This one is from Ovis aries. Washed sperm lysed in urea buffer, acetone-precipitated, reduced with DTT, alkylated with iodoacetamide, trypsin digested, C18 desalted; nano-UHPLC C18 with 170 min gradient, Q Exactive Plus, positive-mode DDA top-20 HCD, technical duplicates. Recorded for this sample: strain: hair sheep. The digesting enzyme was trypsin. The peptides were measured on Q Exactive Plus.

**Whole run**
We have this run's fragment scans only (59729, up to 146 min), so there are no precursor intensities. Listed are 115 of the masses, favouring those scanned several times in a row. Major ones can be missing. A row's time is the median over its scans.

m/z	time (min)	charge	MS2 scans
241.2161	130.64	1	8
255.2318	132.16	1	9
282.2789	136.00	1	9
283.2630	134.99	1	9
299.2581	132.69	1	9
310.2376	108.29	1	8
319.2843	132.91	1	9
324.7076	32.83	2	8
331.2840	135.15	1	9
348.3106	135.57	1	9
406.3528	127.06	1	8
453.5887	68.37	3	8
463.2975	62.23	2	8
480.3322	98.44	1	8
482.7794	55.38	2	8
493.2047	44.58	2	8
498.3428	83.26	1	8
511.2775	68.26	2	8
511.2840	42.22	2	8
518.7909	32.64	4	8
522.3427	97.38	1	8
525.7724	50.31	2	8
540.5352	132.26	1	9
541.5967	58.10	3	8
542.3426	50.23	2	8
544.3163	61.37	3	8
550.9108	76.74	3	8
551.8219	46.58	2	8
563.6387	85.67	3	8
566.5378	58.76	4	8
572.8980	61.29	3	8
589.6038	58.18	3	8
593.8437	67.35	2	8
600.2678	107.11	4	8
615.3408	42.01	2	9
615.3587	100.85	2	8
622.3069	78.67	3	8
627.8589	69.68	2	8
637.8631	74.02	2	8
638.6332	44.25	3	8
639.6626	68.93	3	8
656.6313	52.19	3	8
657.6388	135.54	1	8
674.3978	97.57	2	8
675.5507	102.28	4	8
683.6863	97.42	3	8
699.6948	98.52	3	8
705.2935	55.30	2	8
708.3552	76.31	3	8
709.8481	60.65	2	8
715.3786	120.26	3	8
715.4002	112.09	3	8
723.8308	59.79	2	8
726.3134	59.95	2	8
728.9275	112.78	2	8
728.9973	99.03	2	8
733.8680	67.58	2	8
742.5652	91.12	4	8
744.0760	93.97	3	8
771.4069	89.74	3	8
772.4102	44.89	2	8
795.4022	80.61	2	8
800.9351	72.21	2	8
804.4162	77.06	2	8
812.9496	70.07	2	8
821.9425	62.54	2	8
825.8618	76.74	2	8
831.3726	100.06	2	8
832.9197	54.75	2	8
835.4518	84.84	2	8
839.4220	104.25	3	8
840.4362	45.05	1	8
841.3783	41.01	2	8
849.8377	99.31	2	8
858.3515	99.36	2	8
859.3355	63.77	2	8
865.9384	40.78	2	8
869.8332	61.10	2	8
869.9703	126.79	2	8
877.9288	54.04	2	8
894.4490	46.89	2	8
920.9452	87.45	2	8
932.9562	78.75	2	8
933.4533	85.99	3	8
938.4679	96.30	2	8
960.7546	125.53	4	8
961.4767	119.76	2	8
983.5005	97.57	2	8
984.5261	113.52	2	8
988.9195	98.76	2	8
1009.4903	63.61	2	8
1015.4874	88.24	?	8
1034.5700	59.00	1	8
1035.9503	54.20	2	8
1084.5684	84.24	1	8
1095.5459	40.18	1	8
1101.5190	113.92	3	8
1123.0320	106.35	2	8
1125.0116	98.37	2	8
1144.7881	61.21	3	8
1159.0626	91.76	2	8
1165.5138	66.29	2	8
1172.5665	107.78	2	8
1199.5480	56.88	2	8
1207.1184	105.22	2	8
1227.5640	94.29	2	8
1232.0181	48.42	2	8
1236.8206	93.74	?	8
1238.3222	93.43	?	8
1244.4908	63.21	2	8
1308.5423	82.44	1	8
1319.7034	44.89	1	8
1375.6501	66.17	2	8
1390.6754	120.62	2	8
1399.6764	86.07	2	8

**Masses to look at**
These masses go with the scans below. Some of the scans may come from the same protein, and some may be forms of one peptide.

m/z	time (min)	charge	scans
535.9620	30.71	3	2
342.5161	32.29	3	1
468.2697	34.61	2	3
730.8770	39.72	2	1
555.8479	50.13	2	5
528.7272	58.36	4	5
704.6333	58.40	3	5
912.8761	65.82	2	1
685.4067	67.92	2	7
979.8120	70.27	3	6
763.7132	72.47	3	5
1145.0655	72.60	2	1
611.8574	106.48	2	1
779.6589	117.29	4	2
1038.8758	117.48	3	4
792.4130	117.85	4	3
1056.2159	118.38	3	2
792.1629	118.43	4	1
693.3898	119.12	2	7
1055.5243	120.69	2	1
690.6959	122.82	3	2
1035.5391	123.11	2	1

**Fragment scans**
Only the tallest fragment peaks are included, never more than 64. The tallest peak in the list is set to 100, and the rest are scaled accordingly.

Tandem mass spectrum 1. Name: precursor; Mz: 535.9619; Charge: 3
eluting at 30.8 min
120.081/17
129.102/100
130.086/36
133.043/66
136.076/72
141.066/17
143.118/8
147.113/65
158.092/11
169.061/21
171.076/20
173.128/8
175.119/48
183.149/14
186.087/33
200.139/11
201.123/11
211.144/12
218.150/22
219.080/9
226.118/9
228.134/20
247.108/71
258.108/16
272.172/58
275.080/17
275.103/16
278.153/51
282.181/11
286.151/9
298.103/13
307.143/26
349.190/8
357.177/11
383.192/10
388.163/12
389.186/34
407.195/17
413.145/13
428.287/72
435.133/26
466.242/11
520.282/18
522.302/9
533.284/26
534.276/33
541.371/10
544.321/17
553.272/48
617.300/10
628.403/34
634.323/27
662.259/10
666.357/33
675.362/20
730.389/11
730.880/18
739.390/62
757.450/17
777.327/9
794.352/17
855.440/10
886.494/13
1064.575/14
Assignment: KQERPTSLLSYQR (0.99)
Annotated peaks:
175.119 → y1 +R
466.242 → y3 +YQ
553.272 → y4 +S
666.357 → y5 +L
1064.575 → y9
675.362 → y11++ +ER
739.390 → y12++ +Q
158.092 → y1-NH3
286.151 → y2-NH3
730.389 → y12-H2O++
730.880 → y12-NH3++
120.081 → b2-H2O++
136.076 → imm Y

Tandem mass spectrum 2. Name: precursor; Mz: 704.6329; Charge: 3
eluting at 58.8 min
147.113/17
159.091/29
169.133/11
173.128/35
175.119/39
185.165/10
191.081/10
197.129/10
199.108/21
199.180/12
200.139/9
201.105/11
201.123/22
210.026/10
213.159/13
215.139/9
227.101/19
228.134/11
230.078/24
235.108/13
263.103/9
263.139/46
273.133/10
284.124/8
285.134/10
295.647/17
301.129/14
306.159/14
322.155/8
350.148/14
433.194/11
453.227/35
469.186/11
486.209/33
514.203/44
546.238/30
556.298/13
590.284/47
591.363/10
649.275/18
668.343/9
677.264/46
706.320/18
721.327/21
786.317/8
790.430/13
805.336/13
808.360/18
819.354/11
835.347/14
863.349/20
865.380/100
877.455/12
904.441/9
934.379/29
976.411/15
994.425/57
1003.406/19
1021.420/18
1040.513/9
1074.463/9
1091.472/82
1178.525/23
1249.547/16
Assignment: DNFHYWASPEGSMHFMR (0.99)
Annotated peaks:
175.119 → y1 +R
306.159 → y2 +M
453.227 → y3 +F
590.284 → y4 +H
295.647 → y4++
721.327 → y5 +M
808.360 → y6 +S
865.380 → y7 +G
433.194 → y7++
994.425 → y8 +E
1091.472 → y9 +P
546.238 → y9++
1249.547 → y11 +AS
230.078 → b2 +DN
514.203 → b4 +FH
677.264 → b5 +Y
863.349 → b6 +W
934.379 → b7 +A
1021.420 → b8 +S
976.411 → y8-H2O
1003.406 → b8-H2O
486.209 → a4
649.275 → a5
835.347 → a6
199.108 → internal PE-CO
227.101 → internal PE
273.133 → internal HY-CO
284.124 → internal PEG
285.134 → internal FH
301.129 → internal HY
322.155 → internal YW-CO
350.148 → internal YW
159.091 → imm W

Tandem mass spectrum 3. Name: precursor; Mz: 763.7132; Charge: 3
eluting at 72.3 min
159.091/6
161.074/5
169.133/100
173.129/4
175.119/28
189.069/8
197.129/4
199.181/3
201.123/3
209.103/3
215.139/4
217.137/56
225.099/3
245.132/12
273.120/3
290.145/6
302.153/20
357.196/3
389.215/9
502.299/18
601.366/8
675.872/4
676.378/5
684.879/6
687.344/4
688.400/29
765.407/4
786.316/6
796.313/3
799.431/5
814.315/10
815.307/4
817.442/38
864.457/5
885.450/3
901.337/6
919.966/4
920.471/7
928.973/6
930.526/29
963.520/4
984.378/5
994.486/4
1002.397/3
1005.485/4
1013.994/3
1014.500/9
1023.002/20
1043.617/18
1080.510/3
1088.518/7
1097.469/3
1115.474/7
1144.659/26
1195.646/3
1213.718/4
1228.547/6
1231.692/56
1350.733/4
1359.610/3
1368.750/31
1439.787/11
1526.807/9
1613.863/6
Assignment: LMGMENSSAHSTLIESVLVDR (0.99)
Annotated peaks:
175.119 → y1 +R
290.145 → y2 +D
389.215 → y3 +V
502.299 → y4 +L
601.366 → y5 +V
688.400 → y6 +S
817.442 → y7 +E
930.526 → y8 +I
1043.617 → y9 +L
1144.659 → y10 +T
1231.692 → y11 +S
1368.750 → y12 +H
684.879 → y12++
1439.787 → y13 +A
1526.807 → y14 +S
1613.863 → y15 +S
864.457 → y16++ +N
928.973 → y17++ +E
994.486 → y18++ +M
1023.002 → y19++ +G
1088.518 → y20++ +M
245.132 → b2 +LM
302.153 → b3 +G
1359.610 → b13
273.120 → y2-NH3
799.431 → y7-H2O
1350.733 → y12-H2O
675.872 → y12-H2O++
919.966 → y17-H2O++
1013.994 → y19-H2O++
217.137 → a2
161.074 → internal MG-CO
189.069 → internal MG
197.129 → internal TL-H2O
209.103 → internal AH
215.139 → internal TL
225.099 → internal HS
676.378 → y12-H2O++ isotope
920.471 → y17-H2O++ isotope

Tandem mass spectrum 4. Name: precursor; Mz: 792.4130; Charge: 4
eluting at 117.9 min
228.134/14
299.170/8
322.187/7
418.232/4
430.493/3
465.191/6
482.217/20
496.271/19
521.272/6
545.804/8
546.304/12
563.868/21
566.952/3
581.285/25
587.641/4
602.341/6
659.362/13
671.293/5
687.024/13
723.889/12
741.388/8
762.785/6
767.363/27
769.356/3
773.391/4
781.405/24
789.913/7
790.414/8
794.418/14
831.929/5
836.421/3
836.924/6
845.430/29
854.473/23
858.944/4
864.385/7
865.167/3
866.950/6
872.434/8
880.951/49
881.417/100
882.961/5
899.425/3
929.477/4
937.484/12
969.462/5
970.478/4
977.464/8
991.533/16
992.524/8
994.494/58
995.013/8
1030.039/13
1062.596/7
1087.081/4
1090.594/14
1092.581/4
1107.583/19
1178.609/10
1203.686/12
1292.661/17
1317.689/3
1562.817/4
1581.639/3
Assignment: LLRDENLHVLNEDQALNALINWVC[Carbamidomethyl]FR with an M+1 precursor (0.99)
Annotated peaks:
322.187 → y2 +FR
482.217 → y3 +C[Carbamidomethyl]
581.285 → y4 +V
767.363 → y5 +W
881.417 → y6 +N
994.494 → y7 +I
1107.583 → y8 +L
1178.609 → y9 +A
1292.661 → y10 +N
741.388 → b6
854.473 → b7 +L
991.533 → b8 +H
496.271 → b8++
1090.594 → b9 +V
545.804 → b9++
1203.686 → b10 +L
602.341 → b10++
659.362 → b11++ +N
723.889 → b12++ +E
781.405 → b13++ +D
521.272 → b13+++
845.430 → b14++ +Q
880.951 → b15++ +A
587.641 → b15+++
937.484 → b16++ +L
1030.039 → b18++ +NA
687.024 → b18+++
465.191 → y3-NH3
864.385 → y6-NH3
977.464 → y7-NH3
794.418 → y13-NH3++
836.421 → b14-H2O++
836.924 → b14-NH3++
872.434 → b15-NH3++
228.134 → internal NL
299.170 → internal ALN
546.304 → b9++ isotope

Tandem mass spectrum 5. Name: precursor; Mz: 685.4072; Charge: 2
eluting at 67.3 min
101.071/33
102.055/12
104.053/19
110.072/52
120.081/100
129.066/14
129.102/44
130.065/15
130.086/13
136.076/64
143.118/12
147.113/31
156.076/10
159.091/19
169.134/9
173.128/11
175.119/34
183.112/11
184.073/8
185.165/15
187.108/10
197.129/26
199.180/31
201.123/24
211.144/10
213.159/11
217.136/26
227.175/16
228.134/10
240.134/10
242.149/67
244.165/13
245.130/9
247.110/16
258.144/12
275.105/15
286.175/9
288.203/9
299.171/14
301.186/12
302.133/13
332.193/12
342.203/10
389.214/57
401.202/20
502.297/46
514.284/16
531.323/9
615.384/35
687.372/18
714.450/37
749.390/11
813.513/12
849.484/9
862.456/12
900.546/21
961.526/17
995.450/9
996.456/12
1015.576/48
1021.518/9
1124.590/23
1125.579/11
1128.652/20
Assignment: GALLDSVVILGGQK (0.99)
Annotated peaks:
147.113 → y1 +K
332.193 → y3 +GQ
389.214 → y4 +G
502.297 → y5 +L
615.384 → y6 +I
714.450 → y7 +V
813.513 → y8 +V
900.546 → y9 +S
1015.576 → y10 +D
1128.652 → y11 +L
129.066 → b2 +GA
242.149 → b3 +L
129.102 → y1-H2O
130.086 → y1-NH3
258.144 → y2-NH3
101.071 → a2
228.134 → internal LGG
286.175 → internal SVV
302.133 → internal DSV
342.203 → internal LLD
401.202 → internal DSVV

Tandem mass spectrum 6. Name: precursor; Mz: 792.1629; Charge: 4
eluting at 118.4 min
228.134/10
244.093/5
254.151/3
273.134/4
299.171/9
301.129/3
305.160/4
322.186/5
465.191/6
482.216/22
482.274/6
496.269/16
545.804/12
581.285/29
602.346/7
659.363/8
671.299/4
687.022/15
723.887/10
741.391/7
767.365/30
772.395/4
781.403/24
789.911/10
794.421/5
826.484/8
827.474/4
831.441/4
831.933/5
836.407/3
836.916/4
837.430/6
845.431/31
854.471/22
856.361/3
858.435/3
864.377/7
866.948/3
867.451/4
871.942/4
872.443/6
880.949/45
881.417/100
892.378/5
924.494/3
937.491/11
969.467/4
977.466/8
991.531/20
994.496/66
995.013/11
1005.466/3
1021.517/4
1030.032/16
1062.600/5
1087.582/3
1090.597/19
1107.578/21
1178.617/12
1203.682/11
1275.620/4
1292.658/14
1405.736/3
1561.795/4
Assignment: LLRDENLHVLNEDQALNALINWVC[Carbamidomethyl]FR (0.99)
Annotated peaks:
322.186 → y2 +FR
482.216 → y3 +C[Carbamidomethyl]
581.285 → y4 +V
767.365 → y5 +W
994.496 → y7 +IN
1107.578 → y8 +L
1178.617 → y9 +A
1292.658 → y10 +N
1405.736 → y11 +L
741.391 → b6
854.471 → b7 +L
991.531 → b8 +H
496.269 → b8++
1090.597 → b9 +V
545.804 → b9++
1203.682 → b10 +L
602.346 → b10++
659.363 → b11++ +N
723.887 → b12++ +E
1561.795 → b13 +D
781.403 → b13++
845.431 → b14++ +Q
880.949 → b15++ +A
937.491 → b16++ +L
1030.032 → b18++ +NA
687.022 → b18+++
305.160 → y2-NH3
465.191 → y3-NH3
864.377 → y6-NH3
977.466 → y7-NH3
1275.620 → y10-NH3
772.395 → b13-H2O++
836.916 → b14-NH3++
871.942 → b15-H2O++
872.443 → b15-NH3++
1021.517 → b18-NH3++
1062.600 → a9
228.134 → internal NL
244.093 → internal EN
273.134 → internal NW-CO
299.171 → internal ALN
301.129 → internal NW

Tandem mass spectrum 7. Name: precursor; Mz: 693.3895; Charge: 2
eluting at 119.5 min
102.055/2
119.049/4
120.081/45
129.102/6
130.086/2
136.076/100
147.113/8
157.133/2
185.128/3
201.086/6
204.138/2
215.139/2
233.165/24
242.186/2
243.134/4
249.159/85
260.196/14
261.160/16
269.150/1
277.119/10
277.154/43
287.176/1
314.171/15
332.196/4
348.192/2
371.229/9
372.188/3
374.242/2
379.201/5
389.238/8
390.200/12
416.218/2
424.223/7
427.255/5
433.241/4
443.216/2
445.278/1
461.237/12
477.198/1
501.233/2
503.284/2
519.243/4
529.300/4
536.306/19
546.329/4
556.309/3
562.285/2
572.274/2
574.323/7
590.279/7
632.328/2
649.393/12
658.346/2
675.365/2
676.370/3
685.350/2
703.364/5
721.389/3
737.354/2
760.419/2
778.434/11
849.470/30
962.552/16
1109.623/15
Assignment: YLFLAELFELK (0.99)
Annotated peaks:
147.113 → y1 +K
260.196 → y2 +L
389.238 → y3 +E
536.306 → y4 +F
649.393 → y5 +L
778.434 → y6 +E
849.470 → y7 +A
962.552 → y8 +L
1109.623 → y9 +F
277.154 → b2 +YL
424.223 → b3 +F
129.102 → y1-H2O
130.086 → y1-NH3
242.186 → y2-H2O
371.229 → y3-H2O
760.419 → y6-H2O
249.159 → a2
157.133 → internal LA-CO
185.128 → internal LA
201.086 → internal AE
215.139 → internal EL-CO
233.165 → internal LF-CO
243.134 → internal EL
261.160 → internal LF
277.119 → internal FE
314.171 → internal LAE
332.196 → internal FLA
372.188 → internal ELF-H2O
374.242 → internal LFL
390.200 → internal ELF
427.255 → internal LAEL
445.278 → internal LFLA
461.237 → internal FLAE
503.284 → internal LFEL
519.243 → internal ELFE
102.055 → imm E
120.081 → imm F
136.076 → imm Y

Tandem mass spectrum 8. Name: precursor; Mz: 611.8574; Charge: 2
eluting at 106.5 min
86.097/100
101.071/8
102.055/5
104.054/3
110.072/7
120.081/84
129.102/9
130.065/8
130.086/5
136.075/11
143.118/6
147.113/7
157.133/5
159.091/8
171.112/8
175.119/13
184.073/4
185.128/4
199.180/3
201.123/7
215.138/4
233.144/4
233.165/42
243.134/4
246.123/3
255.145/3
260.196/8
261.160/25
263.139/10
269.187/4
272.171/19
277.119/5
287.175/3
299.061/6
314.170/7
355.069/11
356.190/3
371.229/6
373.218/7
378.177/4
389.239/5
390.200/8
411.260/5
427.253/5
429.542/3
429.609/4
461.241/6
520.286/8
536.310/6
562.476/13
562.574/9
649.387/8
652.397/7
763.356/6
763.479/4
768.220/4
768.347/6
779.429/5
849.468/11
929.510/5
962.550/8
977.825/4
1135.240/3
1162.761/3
Compared with scan 7, the neutral mass is about 163.06 Da lighter. Recurring here: that scan's y1, y2, y3, y4, y5, y7 and y8. Shifted by that mass: that scan's b3 to 261.160 (b2 here).
Assignment: LFLAELFELK (0.99)
Annotated peaks:
147.113 → y1 +K
260.196 → y2 +L
389.239 → y3 +E
536.310 → y4 +F
649.387 → y5 +L
849.468 → y7 +AE
962.550 → y8 +L
261.160 → b2 +LF
129.102 → y1-H2O
130.086 → y1-NH3
371.229 → y3-H2O
233.165 → a2
157.133 → internal LA-CO
185.128 → internal LA
215.138 → internal EL-CO
243.134 → internal EL
277.119 → internal FE
314.170 → internal LAE
390.200 → internal ELF
427.253 → internal LAEL
461.241 → internal FLAE
86.097 → imm L/I
102.055 → imm E
120.081 → imm F

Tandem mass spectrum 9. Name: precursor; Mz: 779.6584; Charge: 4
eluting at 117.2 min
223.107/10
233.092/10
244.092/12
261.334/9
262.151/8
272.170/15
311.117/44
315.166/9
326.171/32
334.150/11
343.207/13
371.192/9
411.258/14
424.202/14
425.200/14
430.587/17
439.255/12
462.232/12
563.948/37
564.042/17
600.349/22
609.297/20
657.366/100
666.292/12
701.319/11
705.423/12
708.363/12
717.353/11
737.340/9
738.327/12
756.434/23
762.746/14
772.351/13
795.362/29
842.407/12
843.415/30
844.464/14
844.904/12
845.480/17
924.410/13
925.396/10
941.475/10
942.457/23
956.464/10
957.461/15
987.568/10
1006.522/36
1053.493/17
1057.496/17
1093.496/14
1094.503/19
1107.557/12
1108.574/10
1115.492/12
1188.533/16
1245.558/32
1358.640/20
Assignment: LPDLPIGLVFHTMVTC[Carbamidomethyl]GGTVYSVGGSIAPR with an M+1 precursor (0.90)
Annotated peaks:
272.170 → y2 +PR
343.207 → y3 +A
600.349 → y6 +GSI
657.366 → y7 +G
756.434 → y8 +V
1006.522 → y10 +YS
326.171 → b3 +LPD
439.255 → b4 +L
411.258 → a4
315.166 → internal GGTV

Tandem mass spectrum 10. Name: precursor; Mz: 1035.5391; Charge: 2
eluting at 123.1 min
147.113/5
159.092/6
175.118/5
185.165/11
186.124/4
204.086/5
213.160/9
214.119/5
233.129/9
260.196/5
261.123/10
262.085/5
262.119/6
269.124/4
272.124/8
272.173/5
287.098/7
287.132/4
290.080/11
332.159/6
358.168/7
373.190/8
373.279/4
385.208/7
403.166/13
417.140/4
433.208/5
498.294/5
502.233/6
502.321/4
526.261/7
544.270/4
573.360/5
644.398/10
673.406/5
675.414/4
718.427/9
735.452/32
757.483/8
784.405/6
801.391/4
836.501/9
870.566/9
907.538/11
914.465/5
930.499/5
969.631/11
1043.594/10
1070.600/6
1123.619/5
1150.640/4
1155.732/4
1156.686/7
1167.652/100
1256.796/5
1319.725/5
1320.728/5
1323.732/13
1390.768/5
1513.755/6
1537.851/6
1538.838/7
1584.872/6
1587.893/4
Assignment: FNDGVFAYIIQENLWLK (0.90)
Annotated peaks:
147.113 → y1 +K
260.196 → y2 +L
673.406 → y5 +NLW
930.499 → y7 +QE
1043.594 → y8 +I
1156.686 → y9 +I
1319.725 → y10 +Y
1390.768 → y11 +A
1537.851 → y12 +F
262.119 → b2 +FN
417.140 → b4-NH3
159.092 → imm W
1320.728 → y10 isotope

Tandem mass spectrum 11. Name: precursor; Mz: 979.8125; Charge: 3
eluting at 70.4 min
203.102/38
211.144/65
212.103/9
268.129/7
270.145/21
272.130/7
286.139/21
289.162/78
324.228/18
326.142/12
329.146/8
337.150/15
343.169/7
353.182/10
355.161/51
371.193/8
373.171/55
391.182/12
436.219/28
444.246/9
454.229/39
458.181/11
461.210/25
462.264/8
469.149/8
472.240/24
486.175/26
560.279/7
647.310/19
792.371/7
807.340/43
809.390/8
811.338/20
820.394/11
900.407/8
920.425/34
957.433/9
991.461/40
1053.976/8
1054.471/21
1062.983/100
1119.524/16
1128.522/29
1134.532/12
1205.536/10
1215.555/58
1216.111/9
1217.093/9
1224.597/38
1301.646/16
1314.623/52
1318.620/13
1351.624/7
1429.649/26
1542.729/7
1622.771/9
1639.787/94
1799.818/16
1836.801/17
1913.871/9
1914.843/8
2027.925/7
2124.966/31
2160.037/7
Assignment: TTTSVPLLPNNC[Carbamidomethyl]PLDVSHAIC[Carbamidomethyl]SVGDNR (0.99)
Annotated peaks:
289.162 → y2 +NR
461.210 → y4 +GD
560.279 → y5 +V
647.310 → y6 +S
807.340 → y7 +C[Carbamidomethyl]
920.425 → y8 +I
991.461 → y9 +A
1128.522 → y10 +H
1215.555 → y11 +S
1314.623 → y12 +V
1429.649 → y13 +D
1542.729 → y14 +L
1639.787 → y15 +P
820.394 → y15++
1799.818 → y16 +C[Carbamidomethyl]
900.407 → y16++
1913.871 → y17 +N
957.433 → y17++
2124.966 → y19 +PN
1062.983 → y19++
1119.524 → y20++ +L
1224.597 → y22++ +PL
203.102 → b2 +TT
391.182 → b4 +TS
1622.771 → y15-NH3
1053.976 → y19-H2O++
1054.471 → y19-NH3++
286.139 → b3-H2O
373.171 → b4-H2O
472.240 → b5-H2O
211.144 → internal PL
212.103 → internal PN
324.228 → internal PLL
486.175 → internal PNNC[Carbamidomethyl]

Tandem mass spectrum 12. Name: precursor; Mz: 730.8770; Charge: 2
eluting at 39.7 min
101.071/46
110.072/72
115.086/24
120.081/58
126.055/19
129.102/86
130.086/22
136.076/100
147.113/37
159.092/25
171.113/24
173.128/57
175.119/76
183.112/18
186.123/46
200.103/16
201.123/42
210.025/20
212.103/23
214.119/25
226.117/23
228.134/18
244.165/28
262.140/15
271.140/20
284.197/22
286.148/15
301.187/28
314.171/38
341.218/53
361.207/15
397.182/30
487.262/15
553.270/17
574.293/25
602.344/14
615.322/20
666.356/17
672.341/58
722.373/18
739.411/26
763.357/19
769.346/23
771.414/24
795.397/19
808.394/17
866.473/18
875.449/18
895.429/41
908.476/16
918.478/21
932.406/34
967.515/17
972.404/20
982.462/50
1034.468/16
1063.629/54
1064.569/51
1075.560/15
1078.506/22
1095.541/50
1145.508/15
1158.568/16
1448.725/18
Against scan 1, the neutral mass is about 145.12 Da lighter. The peaks in common include that scan's y1, y4, y5 and y9.
Assignment: [Gln->pyro-Glu]-QERPTSLLSYQR (0.99)
Annotated peaks:
175.119 → y1 +R
553.270 → y4 +SYQ
666.356 → y5 +L
866.473 → y7 +SL
967.515 → y8 +T
1064.569 → y9 +P
397.182 → b3 +[Gln->pyro-Glu]-QER
795.397 → b7
908.476 → b8 +L
1158.568 → b10 +SY
286.148 → y2-NH3
722.373 → parent-NH3++
101.071 → imm Q
136.076 → imm Y

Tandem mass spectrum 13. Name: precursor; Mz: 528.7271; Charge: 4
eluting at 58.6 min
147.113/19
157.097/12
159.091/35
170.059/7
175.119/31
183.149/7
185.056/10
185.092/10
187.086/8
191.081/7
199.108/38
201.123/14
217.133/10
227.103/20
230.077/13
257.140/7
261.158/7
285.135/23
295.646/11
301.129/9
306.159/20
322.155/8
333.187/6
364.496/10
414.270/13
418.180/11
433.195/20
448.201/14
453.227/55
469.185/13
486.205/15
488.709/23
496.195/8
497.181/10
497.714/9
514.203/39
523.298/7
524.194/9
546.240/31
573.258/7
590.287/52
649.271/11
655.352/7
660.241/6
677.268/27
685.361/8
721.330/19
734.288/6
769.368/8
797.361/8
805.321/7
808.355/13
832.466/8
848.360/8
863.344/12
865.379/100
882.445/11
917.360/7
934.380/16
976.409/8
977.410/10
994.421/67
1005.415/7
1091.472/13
Same neutral mass as scan 2, at another charge and at about the same time. Recurring here: that scan's y4++, y5, y6, y7, y7++, y8, y9 and y9++.
Assignment: DNFHYWASPEGSMHFMR (0.99)
Annotated peaks:
175.119 → y1 +R
306.159 → y2 +M
453.227 → y3 +F
590.287 → y4 +H
295.646 → y4++
721.330 → y5 +M
808.355 → y6 +S
865.379 → y7 +G
433.195 → y7++
994.421 → y8 +E
497.714 → y8++
1091.472 → y9 +P
546.240 → y9++
364.496 → y9+++
230.077 → b2 +DN
514.203 → b4 +FH
677.268 → b5 +Y
863.344 → b6 +W
934.380 → b7 +A
573.258 → y4-NH3
848.360 → y7-NH3
976.409 → y8-H2O
488.709 → y8-H2O++
496.195 → b4-H2O
497.181 → b4-NH3
660.241 → b5-NH3
917.360 → b7-NH3
486.205 → a4
649.271 → a5
157.097 → internal SP-CO
185.092 → internal SP
199.108 → internal PE-CO
227.103 → internal PE
257.140 → internal FH-CO
285.135 → internal FH
301.129 → internal HY
159.091 → imm W

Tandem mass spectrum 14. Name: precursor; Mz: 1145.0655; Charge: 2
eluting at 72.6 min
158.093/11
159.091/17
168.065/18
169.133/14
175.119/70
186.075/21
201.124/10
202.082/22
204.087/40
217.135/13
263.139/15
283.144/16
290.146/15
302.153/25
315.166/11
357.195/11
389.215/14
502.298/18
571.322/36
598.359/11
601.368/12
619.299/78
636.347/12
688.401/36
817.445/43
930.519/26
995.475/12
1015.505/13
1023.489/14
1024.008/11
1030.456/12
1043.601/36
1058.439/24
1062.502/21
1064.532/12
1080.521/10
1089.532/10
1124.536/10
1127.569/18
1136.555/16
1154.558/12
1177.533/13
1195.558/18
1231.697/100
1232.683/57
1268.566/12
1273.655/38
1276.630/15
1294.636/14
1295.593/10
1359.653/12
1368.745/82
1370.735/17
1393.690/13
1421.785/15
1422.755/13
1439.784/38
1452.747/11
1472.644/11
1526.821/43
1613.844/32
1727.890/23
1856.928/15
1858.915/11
Same neutral mass as scan 3, in a different charge state and at about the same time. Shared peaks include scan 3's y7, y8, y9, y11, y12, y13, y14 and y15.
Assignment: LMGMENSSAHSTLIESVLVDR (0.99)
Annotated peaks:
175.119 → y1 +R
290.146 → y2 +D
389.215 → y3 +V
502.298 → y4 +L
601.368 → y5 +V
688.401 → y6 +S
817.445 → y7 +E
930.519 → y8 +I
1043.601 → y9 +L
1231.697 → y11 +ST
1368.745 → y12 +H
1439.784 → y13 +A
1526.821 → y14 +S
1613.844 → y15 +S
1727.890 → y16 +N
1856.928 → y17 +E
302.153 → b3 +LMG
1058.439 → b10
158.093 → y1-NH3
1421.785 → y13-H2O
1422.755 → y13-NH3
217.135 → a2
1136.555 → parent-NH3++
202.082 → internal NS

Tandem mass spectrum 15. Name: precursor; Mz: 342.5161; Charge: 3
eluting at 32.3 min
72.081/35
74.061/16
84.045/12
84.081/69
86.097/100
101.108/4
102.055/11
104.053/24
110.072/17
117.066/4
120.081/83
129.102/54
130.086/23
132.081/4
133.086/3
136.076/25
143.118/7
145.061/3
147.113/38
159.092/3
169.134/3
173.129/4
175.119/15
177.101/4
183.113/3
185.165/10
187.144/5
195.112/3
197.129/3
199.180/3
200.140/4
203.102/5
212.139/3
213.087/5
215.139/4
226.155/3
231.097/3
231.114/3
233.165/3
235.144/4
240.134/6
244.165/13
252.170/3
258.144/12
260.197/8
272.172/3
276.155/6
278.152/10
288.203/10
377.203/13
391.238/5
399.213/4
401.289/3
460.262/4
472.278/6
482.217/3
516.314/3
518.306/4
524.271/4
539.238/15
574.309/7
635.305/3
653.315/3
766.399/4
Assignment: MKLEFTEK (0.99)
Annotated peaks:
147.113 → y1 +K
74.061 → y1++
276.155 → y2 +E
377.203 → y3 +T
524.271 → y4 +F
653.315 → y5 +E
766.399 → y6 +L
129.102 → y1-H2O
130.086 → y1-NH3
258.144 → y2-H2O
635.305 → y5-H2O
203.102 → internal TE-CO
213.087 → internal TE-H2O
231.097 → internal TE
84.045 → imm E-H2O
84.081 → imm K-NH3
86.097 → imm L/I
101.108 → imm K
102.055 → imm E
104.053 → imm M
120.081 → imm F

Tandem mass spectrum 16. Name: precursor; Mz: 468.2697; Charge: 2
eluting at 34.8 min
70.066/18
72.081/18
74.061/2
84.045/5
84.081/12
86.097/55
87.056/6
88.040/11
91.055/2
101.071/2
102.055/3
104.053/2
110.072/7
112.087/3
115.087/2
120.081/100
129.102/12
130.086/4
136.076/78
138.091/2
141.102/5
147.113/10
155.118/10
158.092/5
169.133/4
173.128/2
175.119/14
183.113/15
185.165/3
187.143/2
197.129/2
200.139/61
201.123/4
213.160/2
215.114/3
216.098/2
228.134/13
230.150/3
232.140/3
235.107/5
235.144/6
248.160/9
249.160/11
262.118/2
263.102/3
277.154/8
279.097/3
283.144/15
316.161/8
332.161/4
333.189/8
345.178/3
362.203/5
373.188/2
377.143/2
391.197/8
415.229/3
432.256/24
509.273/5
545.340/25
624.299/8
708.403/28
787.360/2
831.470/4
Assignment: NLYIVTGR (0.99)
Annotated peaks:
175.119 → y1 +R
232.140 → y2 +G
333.189 → y3 +T
432.256 → y4 +V
545.340 → y5 +I
708.403 → y6 +Y
228.134 → b2 +NL
391.197 → b3 +Y
158.092 → y1-NH3
215.114 → y2-NH3
316.161 → y3-NH3
415.229 → y4-NH3
373.188 → b3-H2O
87.056 → a1
200.139 → a2
173.128 → internal VT-CO
183.113 → internal VT-H2O
185.165 → internal IV-CO
201.123 → internal VT
213.160 → internal IV
249.160 → internal LY-CO
277.154 → internal LY
72.081 → imm V
74.061 → imm T
86.097 → imm L/I
112.087 → imm R-NH3
136.076 → imm Y
Likely interfering peptide: FYDFNTK (2+, m/z 467.72): y1 147.113, y2 248.160, y3 362.203, y4 509.273, y5 624.299, y6 787.360

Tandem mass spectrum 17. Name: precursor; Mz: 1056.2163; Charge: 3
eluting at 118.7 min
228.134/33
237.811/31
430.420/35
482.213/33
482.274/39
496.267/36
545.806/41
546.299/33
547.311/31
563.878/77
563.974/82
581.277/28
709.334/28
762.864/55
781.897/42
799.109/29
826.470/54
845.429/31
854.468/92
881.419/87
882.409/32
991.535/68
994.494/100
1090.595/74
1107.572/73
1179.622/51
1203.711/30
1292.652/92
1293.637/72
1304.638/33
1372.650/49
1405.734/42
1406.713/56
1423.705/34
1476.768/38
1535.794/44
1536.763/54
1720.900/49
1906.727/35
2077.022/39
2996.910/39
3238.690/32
Assignment: LLRDENLHVLNEDQALNALINWVC[Carbamidomethyl]FR with an M+1 precursor (0.90)
Annotated peaks:
482.213 → y3 +C[Carbamidomethyl]FR
581.277 → y4 +V
994.494 → y7 +INW
1107.572 → y8 +L
1292.652 → y10 +NA
1405.734 → y11 +L
1476.768 → y12 +A
854.468 → b7
991.535 → b8 +H
496.267 → b8++
1090.595 → b9 +V
545.806 → b9++
845.429 → b14++
826.470 → a7
228.134 → internal NL

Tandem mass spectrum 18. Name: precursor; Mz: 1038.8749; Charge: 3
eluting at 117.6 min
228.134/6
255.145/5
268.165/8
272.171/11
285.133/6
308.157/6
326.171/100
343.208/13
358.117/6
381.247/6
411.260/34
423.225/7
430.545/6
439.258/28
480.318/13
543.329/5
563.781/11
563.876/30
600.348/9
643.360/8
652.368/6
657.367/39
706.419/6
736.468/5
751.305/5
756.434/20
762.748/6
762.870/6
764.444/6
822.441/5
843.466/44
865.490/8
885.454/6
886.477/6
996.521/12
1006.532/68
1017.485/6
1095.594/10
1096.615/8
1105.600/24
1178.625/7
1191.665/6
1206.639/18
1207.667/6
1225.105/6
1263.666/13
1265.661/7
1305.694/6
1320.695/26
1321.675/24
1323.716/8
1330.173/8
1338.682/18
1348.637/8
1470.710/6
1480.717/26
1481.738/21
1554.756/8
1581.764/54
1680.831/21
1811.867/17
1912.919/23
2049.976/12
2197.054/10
Assignment: LPDLPIGLVFHTMVTC[Carbamidomethyl]GGTVYSVGGSIAPR (0.99)
Annotated peaks:
272.171 → y2 +PR
343.208 → y3 +A
543.329 → y5 +SI
600.348 → y6 +G
657.367 → y7 +G
756.434 → y8 +V
843.466 → y9 +S
1006.532 → y10 +Y
1105.600 → y11 +V
1206.639 → y12 +T
1263.666 → y13 +G
1320.695 → y14 +G
1480.717 → y15 +C[Carbamidomethyl]
1581.764 → y16 +T
1680.831 → y17 +V
1811.867 → y18 +M
1912.919 → y19 +T
2049.976 → y20 +H
2197.054 → y21 +F
1338.682 → y26++
326.171 → b3 +LPD
439.258 → b4 +L
706.419 → b7 +PIG
652.368 → b12++
1330.173 → b26++
255.145 → y2-NH3
1225.105 → y24-NH3++
308.157 → b3-H2O
643.360 → b12-H2O++
411.260 → a4
268.165 → internal PIG
285.133 → internal FH
381.247 → internal LPIG
423.225 → internal PDLP
480.318 → internal PIGLV

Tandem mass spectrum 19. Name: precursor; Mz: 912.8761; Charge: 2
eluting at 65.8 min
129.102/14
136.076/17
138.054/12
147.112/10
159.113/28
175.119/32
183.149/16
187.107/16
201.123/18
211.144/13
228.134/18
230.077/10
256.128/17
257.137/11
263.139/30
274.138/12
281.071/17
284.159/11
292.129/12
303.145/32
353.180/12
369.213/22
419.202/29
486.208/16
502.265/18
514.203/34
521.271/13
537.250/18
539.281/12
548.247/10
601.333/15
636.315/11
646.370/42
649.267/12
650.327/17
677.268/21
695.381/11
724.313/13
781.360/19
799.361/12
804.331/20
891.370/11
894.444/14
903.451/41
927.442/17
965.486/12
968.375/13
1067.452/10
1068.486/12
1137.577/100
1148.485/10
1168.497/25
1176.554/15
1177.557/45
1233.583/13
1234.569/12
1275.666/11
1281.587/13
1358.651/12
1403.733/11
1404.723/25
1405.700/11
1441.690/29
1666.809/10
Relative to scan 2, the neutral mass is about 287.14 Da lighter. Shared peaks include that scan's b2, b4 and b5. Moved by the same mass: that scan's y4 to 303.145 (y2 here), y9 to 804.331 (y7 here).
Assignment: DNFHYWASPEGSMHF (0.90)
Annotated peaks:
303.145 → y2 +HF
804.331 → y7
891.370 → y8 +S
1148.485 → y10 +WA
230.077 → b2 +DN
514.203 → b4 +FH
677.268 → b5 +Y
486.208 → a4
136.076 → imm Y

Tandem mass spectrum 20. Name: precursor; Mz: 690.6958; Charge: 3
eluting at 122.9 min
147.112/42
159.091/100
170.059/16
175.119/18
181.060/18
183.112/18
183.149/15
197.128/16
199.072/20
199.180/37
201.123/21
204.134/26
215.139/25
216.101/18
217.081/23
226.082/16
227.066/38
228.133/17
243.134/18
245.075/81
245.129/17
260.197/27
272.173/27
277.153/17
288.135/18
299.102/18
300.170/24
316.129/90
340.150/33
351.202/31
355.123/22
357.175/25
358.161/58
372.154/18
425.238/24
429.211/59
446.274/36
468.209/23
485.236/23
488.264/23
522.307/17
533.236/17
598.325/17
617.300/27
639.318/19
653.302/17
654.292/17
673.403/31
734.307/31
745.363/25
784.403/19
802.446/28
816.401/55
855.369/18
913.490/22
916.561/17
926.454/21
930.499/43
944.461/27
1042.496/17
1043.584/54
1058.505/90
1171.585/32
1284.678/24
The same neutral mass as scan 10, at another charge and at about the same time. Shared peaks include scan 10's y1, y2, y5, y7 and y8.
Assignment: FNDGVFAYIIQENLWLK (0.99)
Annotated peaks:
147.112 → y1 +K
260.197 → y2 +L
446.274 → y3 +W
673.403 → y5 +NL
802.446 → y6 +E
930.499 → y7 +Q
1043.584 → y8 +I
522.307 → y8++
533.236 → b5
913.490 → y7-NH3
734.307 → b7-NH3
357.175 → internal ENL
372.154 → internal QEN
485.236 → internal IQEN
159.091 → imm W
Likely interfering peptide: EDLIWELLNQAQEHFGK (3+, m/z 690.68): y2 204.134, b2 245.075, y3 351.202, b3 358.161, y4 488.264, y5 617.300, y6 745.363, y7 816.401, y8 944.461, y9 1058.505, y10 1171.585

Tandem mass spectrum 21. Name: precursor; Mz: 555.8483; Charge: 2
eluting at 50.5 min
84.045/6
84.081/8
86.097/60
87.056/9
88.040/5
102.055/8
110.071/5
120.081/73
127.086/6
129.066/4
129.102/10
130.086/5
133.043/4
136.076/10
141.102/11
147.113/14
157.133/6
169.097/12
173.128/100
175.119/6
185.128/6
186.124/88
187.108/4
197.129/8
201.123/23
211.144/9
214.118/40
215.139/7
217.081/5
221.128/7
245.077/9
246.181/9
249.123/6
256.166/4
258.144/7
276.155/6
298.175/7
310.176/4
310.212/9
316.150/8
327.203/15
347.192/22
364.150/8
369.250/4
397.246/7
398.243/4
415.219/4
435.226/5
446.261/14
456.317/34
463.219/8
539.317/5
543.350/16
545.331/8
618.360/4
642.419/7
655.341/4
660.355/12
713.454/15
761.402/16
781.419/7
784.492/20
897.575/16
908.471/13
Assignment: NVLAAVSPLVK (0.99)
Annotated peaks:
147.113 → y1 +K
246.181 → y2 +V
456.317 → y4 +PL
543.350 → y5 +S
642.419 → y6 +V
713.454 → y7 +A
784.492 → y8 +A
897.575 → y9 +L
214.118 → b2 +NV
327.203 → b3 +L
398.243 → b4 +A
129.102 → y1-H2O
130.086 → y1-NH3
310.176 → b3-NH3
87.056 → a1
186.124 → a2
256.166 → internal LAA
258.144 → internal AVS
298.175 → internal SPL
310.212 → internal PLV
397.246 → internal VSPL
84.081 → imm K-NH3
86.097 → imm L/I
Likely interfering peptide: SLFTDVVAEK (2+, m/z 554.80): b2 201.123, y2 276.155, y3 347.192, y4 446.261, y5 545.331, y6 660.355, y7 761.402, y8 908.471

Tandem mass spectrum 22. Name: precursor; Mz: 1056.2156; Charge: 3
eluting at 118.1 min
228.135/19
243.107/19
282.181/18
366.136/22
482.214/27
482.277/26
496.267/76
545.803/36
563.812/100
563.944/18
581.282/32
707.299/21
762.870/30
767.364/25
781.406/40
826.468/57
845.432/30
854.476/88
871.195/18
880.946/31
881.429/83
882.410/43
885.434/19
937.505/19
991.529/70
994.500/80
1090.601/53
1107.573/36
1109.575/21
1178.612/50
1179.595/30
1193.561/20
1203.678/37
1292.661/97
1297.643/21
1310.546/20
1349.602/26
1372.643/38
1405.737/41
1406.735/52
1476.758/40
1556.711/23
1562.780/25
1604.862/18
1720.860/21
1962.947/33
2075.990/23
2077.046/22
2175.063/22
Assignment: LLRDENLHVLNEDQALNALINWVC[Carbamidomethyl]FR with an M+1 precursor (0.99)
Annotated peaks:
482.214 → y3 +C[Carbamidomethyl]FR
581.282 → y4 +V
767.364 → y5 +W
994.500 → y7 +IN
1107.573 → y8 +L
1178.612 → y9 +A
1292.661 → y10 +N
1405.737 → y11 +L
1476.758 → y12 +A
1604.862 → y13 +Q
1962.947 → y16 +NED
2175.063 → y18 +VL
854.476 → b7
991.529 → b8 +H
496.267 → b8++
1090.601 → b9 +V
545.803 → b9++
1203.678 → b10 +L
781.406 → b13++ +NED
845.432 → b14++ +Q
880.946 → b15++ +A
937.505 → b16++ +L
228.135 → internal NL
1406.735 → y11 isotope

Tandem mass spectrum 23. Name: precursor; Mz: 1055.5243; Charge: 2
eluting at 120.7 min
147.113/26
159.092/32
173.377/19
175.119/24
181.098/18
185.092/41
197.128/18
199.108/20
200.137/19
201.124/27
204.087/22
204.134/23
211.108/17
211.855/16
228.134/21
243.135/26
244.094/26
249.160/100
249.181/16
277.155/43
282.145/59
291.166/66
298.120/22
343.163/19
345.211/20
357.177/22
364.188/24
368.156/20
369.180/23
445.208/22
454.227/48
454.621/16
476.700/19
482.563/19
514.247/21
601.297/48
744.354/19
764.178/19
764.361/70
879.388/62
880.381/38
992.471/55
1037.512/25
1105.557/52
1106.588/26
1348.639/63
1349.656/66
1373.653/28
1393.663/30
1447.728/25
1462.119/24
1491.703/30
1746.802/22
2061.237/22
Assignment: YLSPTTVDQLLDYFYSGK (0.99)
Annotated peaks:
147.113 → y1 +K
204.134 → y2 +G
291.166 → y3 +S
454.227 → y4 +Y
601.297 → y5 +F
764.361 → y6 +Y
879.388 → y7 +D
992.471 → y8 +L
1105.557 → y9 +L
1348.639 → y11 +DQ
277.155 → b2 +YL
364.188 → b3 +S
249.160 → a2
181.098 → internal PT-H2O
185.092 → internal SP
199.108 → internal PT
201.124 → internal LS
244.094 → internal DQ
343.163 → internal VDQ
357.177 → internal DQL
514.247 → internal PTTVD

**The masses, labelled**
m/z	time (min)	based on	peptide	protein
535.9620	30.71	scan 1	KQERPTSLLSYQR	Calicin (A0A6P7DQ58)
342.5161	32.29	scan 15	MKLEFTEK	Calicin (A0A6P7DQ58)
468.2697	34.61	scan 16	NLYIVTGR	Calicin (A0A6P7DQ58)
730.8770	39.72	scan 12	[Gln->pyro-Glu]-QERPTSLLSYQR	Calicin (A0A6P7DQ58)
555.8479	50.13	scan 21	NVLAAVSPLVK	Calicin (A0A6P7DQ58)
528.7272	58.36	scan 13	DNFHYWASPEGSMHFMR	Calicin (A0A6P7DQ58)
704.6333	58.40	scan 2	DNFHYWASPEGSMHFMR	Calicin (A0A6P7DQ58)
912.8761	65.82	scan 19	DNFHYWASPEGSMHF	Calicin (A0A6P7DQ58)
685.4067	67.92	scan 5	GALLDSVVILGGQK	Calicin (A0A6P7DQ58)
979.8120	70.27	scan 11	TTTSVPLLPNNC[Carbamidomethyl]PLDVSHAIC[Carbamidomethyl]SVGDNR	Calicin (A0A6P7DQ58)
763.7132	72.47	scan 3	LMGMENSSAHSTLIESVLVDR	Calicin (A0A6P7DQ58)
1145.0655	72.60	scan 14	LMGMENSSAHSTLIESVLVDR	Calicin (A0A6P7DQ58)
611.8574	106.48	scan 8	LFLAELFELK	Calicin (A0A6P7DQ58)
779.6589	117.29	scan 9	LPDLPIGLVFHTMVTC[Carbamidomethyl]GGTVYSVGGSIAPR with an M+1 precursor	Calicin (A0A6P7DQ58)
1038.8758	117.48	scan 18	LPDLPIGLVFHTMVTC[Carbamidomethyl]GGTVYSVGGSIAPR	Calicin (A0A6P7DQ58)
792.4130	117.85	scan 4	LLRDENLHVLNEDQALNALINWVC[Carbamidomethyl]FR with an M+1 precursor	Calicin (A0A6P7DQ58)
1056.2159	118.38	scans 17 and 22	LLRDENLHVLNEDQALNALINWVC[Carbamidomethyl]FR with an M+1 precursor	Calicin (A0A6P7DQ58)
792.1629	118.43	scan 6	LLRDENLHVLNEDQALNALINWVC[Carbamidomethyl]FR	Calicin (A0A6P7DQ58)
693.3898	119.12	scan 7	YLFLAELFELK	Calicin (A0A6P7DQ58)
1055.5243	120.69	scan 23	YLSPTTVDQLLDYFYSGK	Calicin (A0A6P7DQ58)
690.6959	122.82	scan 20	FNDGVFAYIIQENLWLK	Calicin (A0A6P7DQ58)
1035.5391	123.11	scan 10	FNDGVFAYIIQENLWLK	Calicin (A0A6P7DQ58)

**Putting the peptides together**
- Scans 1, 2, 3, 4, 5, 6, 7, 8, 9, 10, 11, 12, 13, 14, 15, 16, 17, 18, 19, 20, 21, 22 and 23: 16 peptides of Calicin (JEQ12_009030, A0A6P7DQ58). These scans cover residues 1-8, 44-54, 76-93, 136-146, 158-174, 183-208, 240-273, 275-288, 293-309, 358-387, 425-432 and 500-526 of its 588 residues.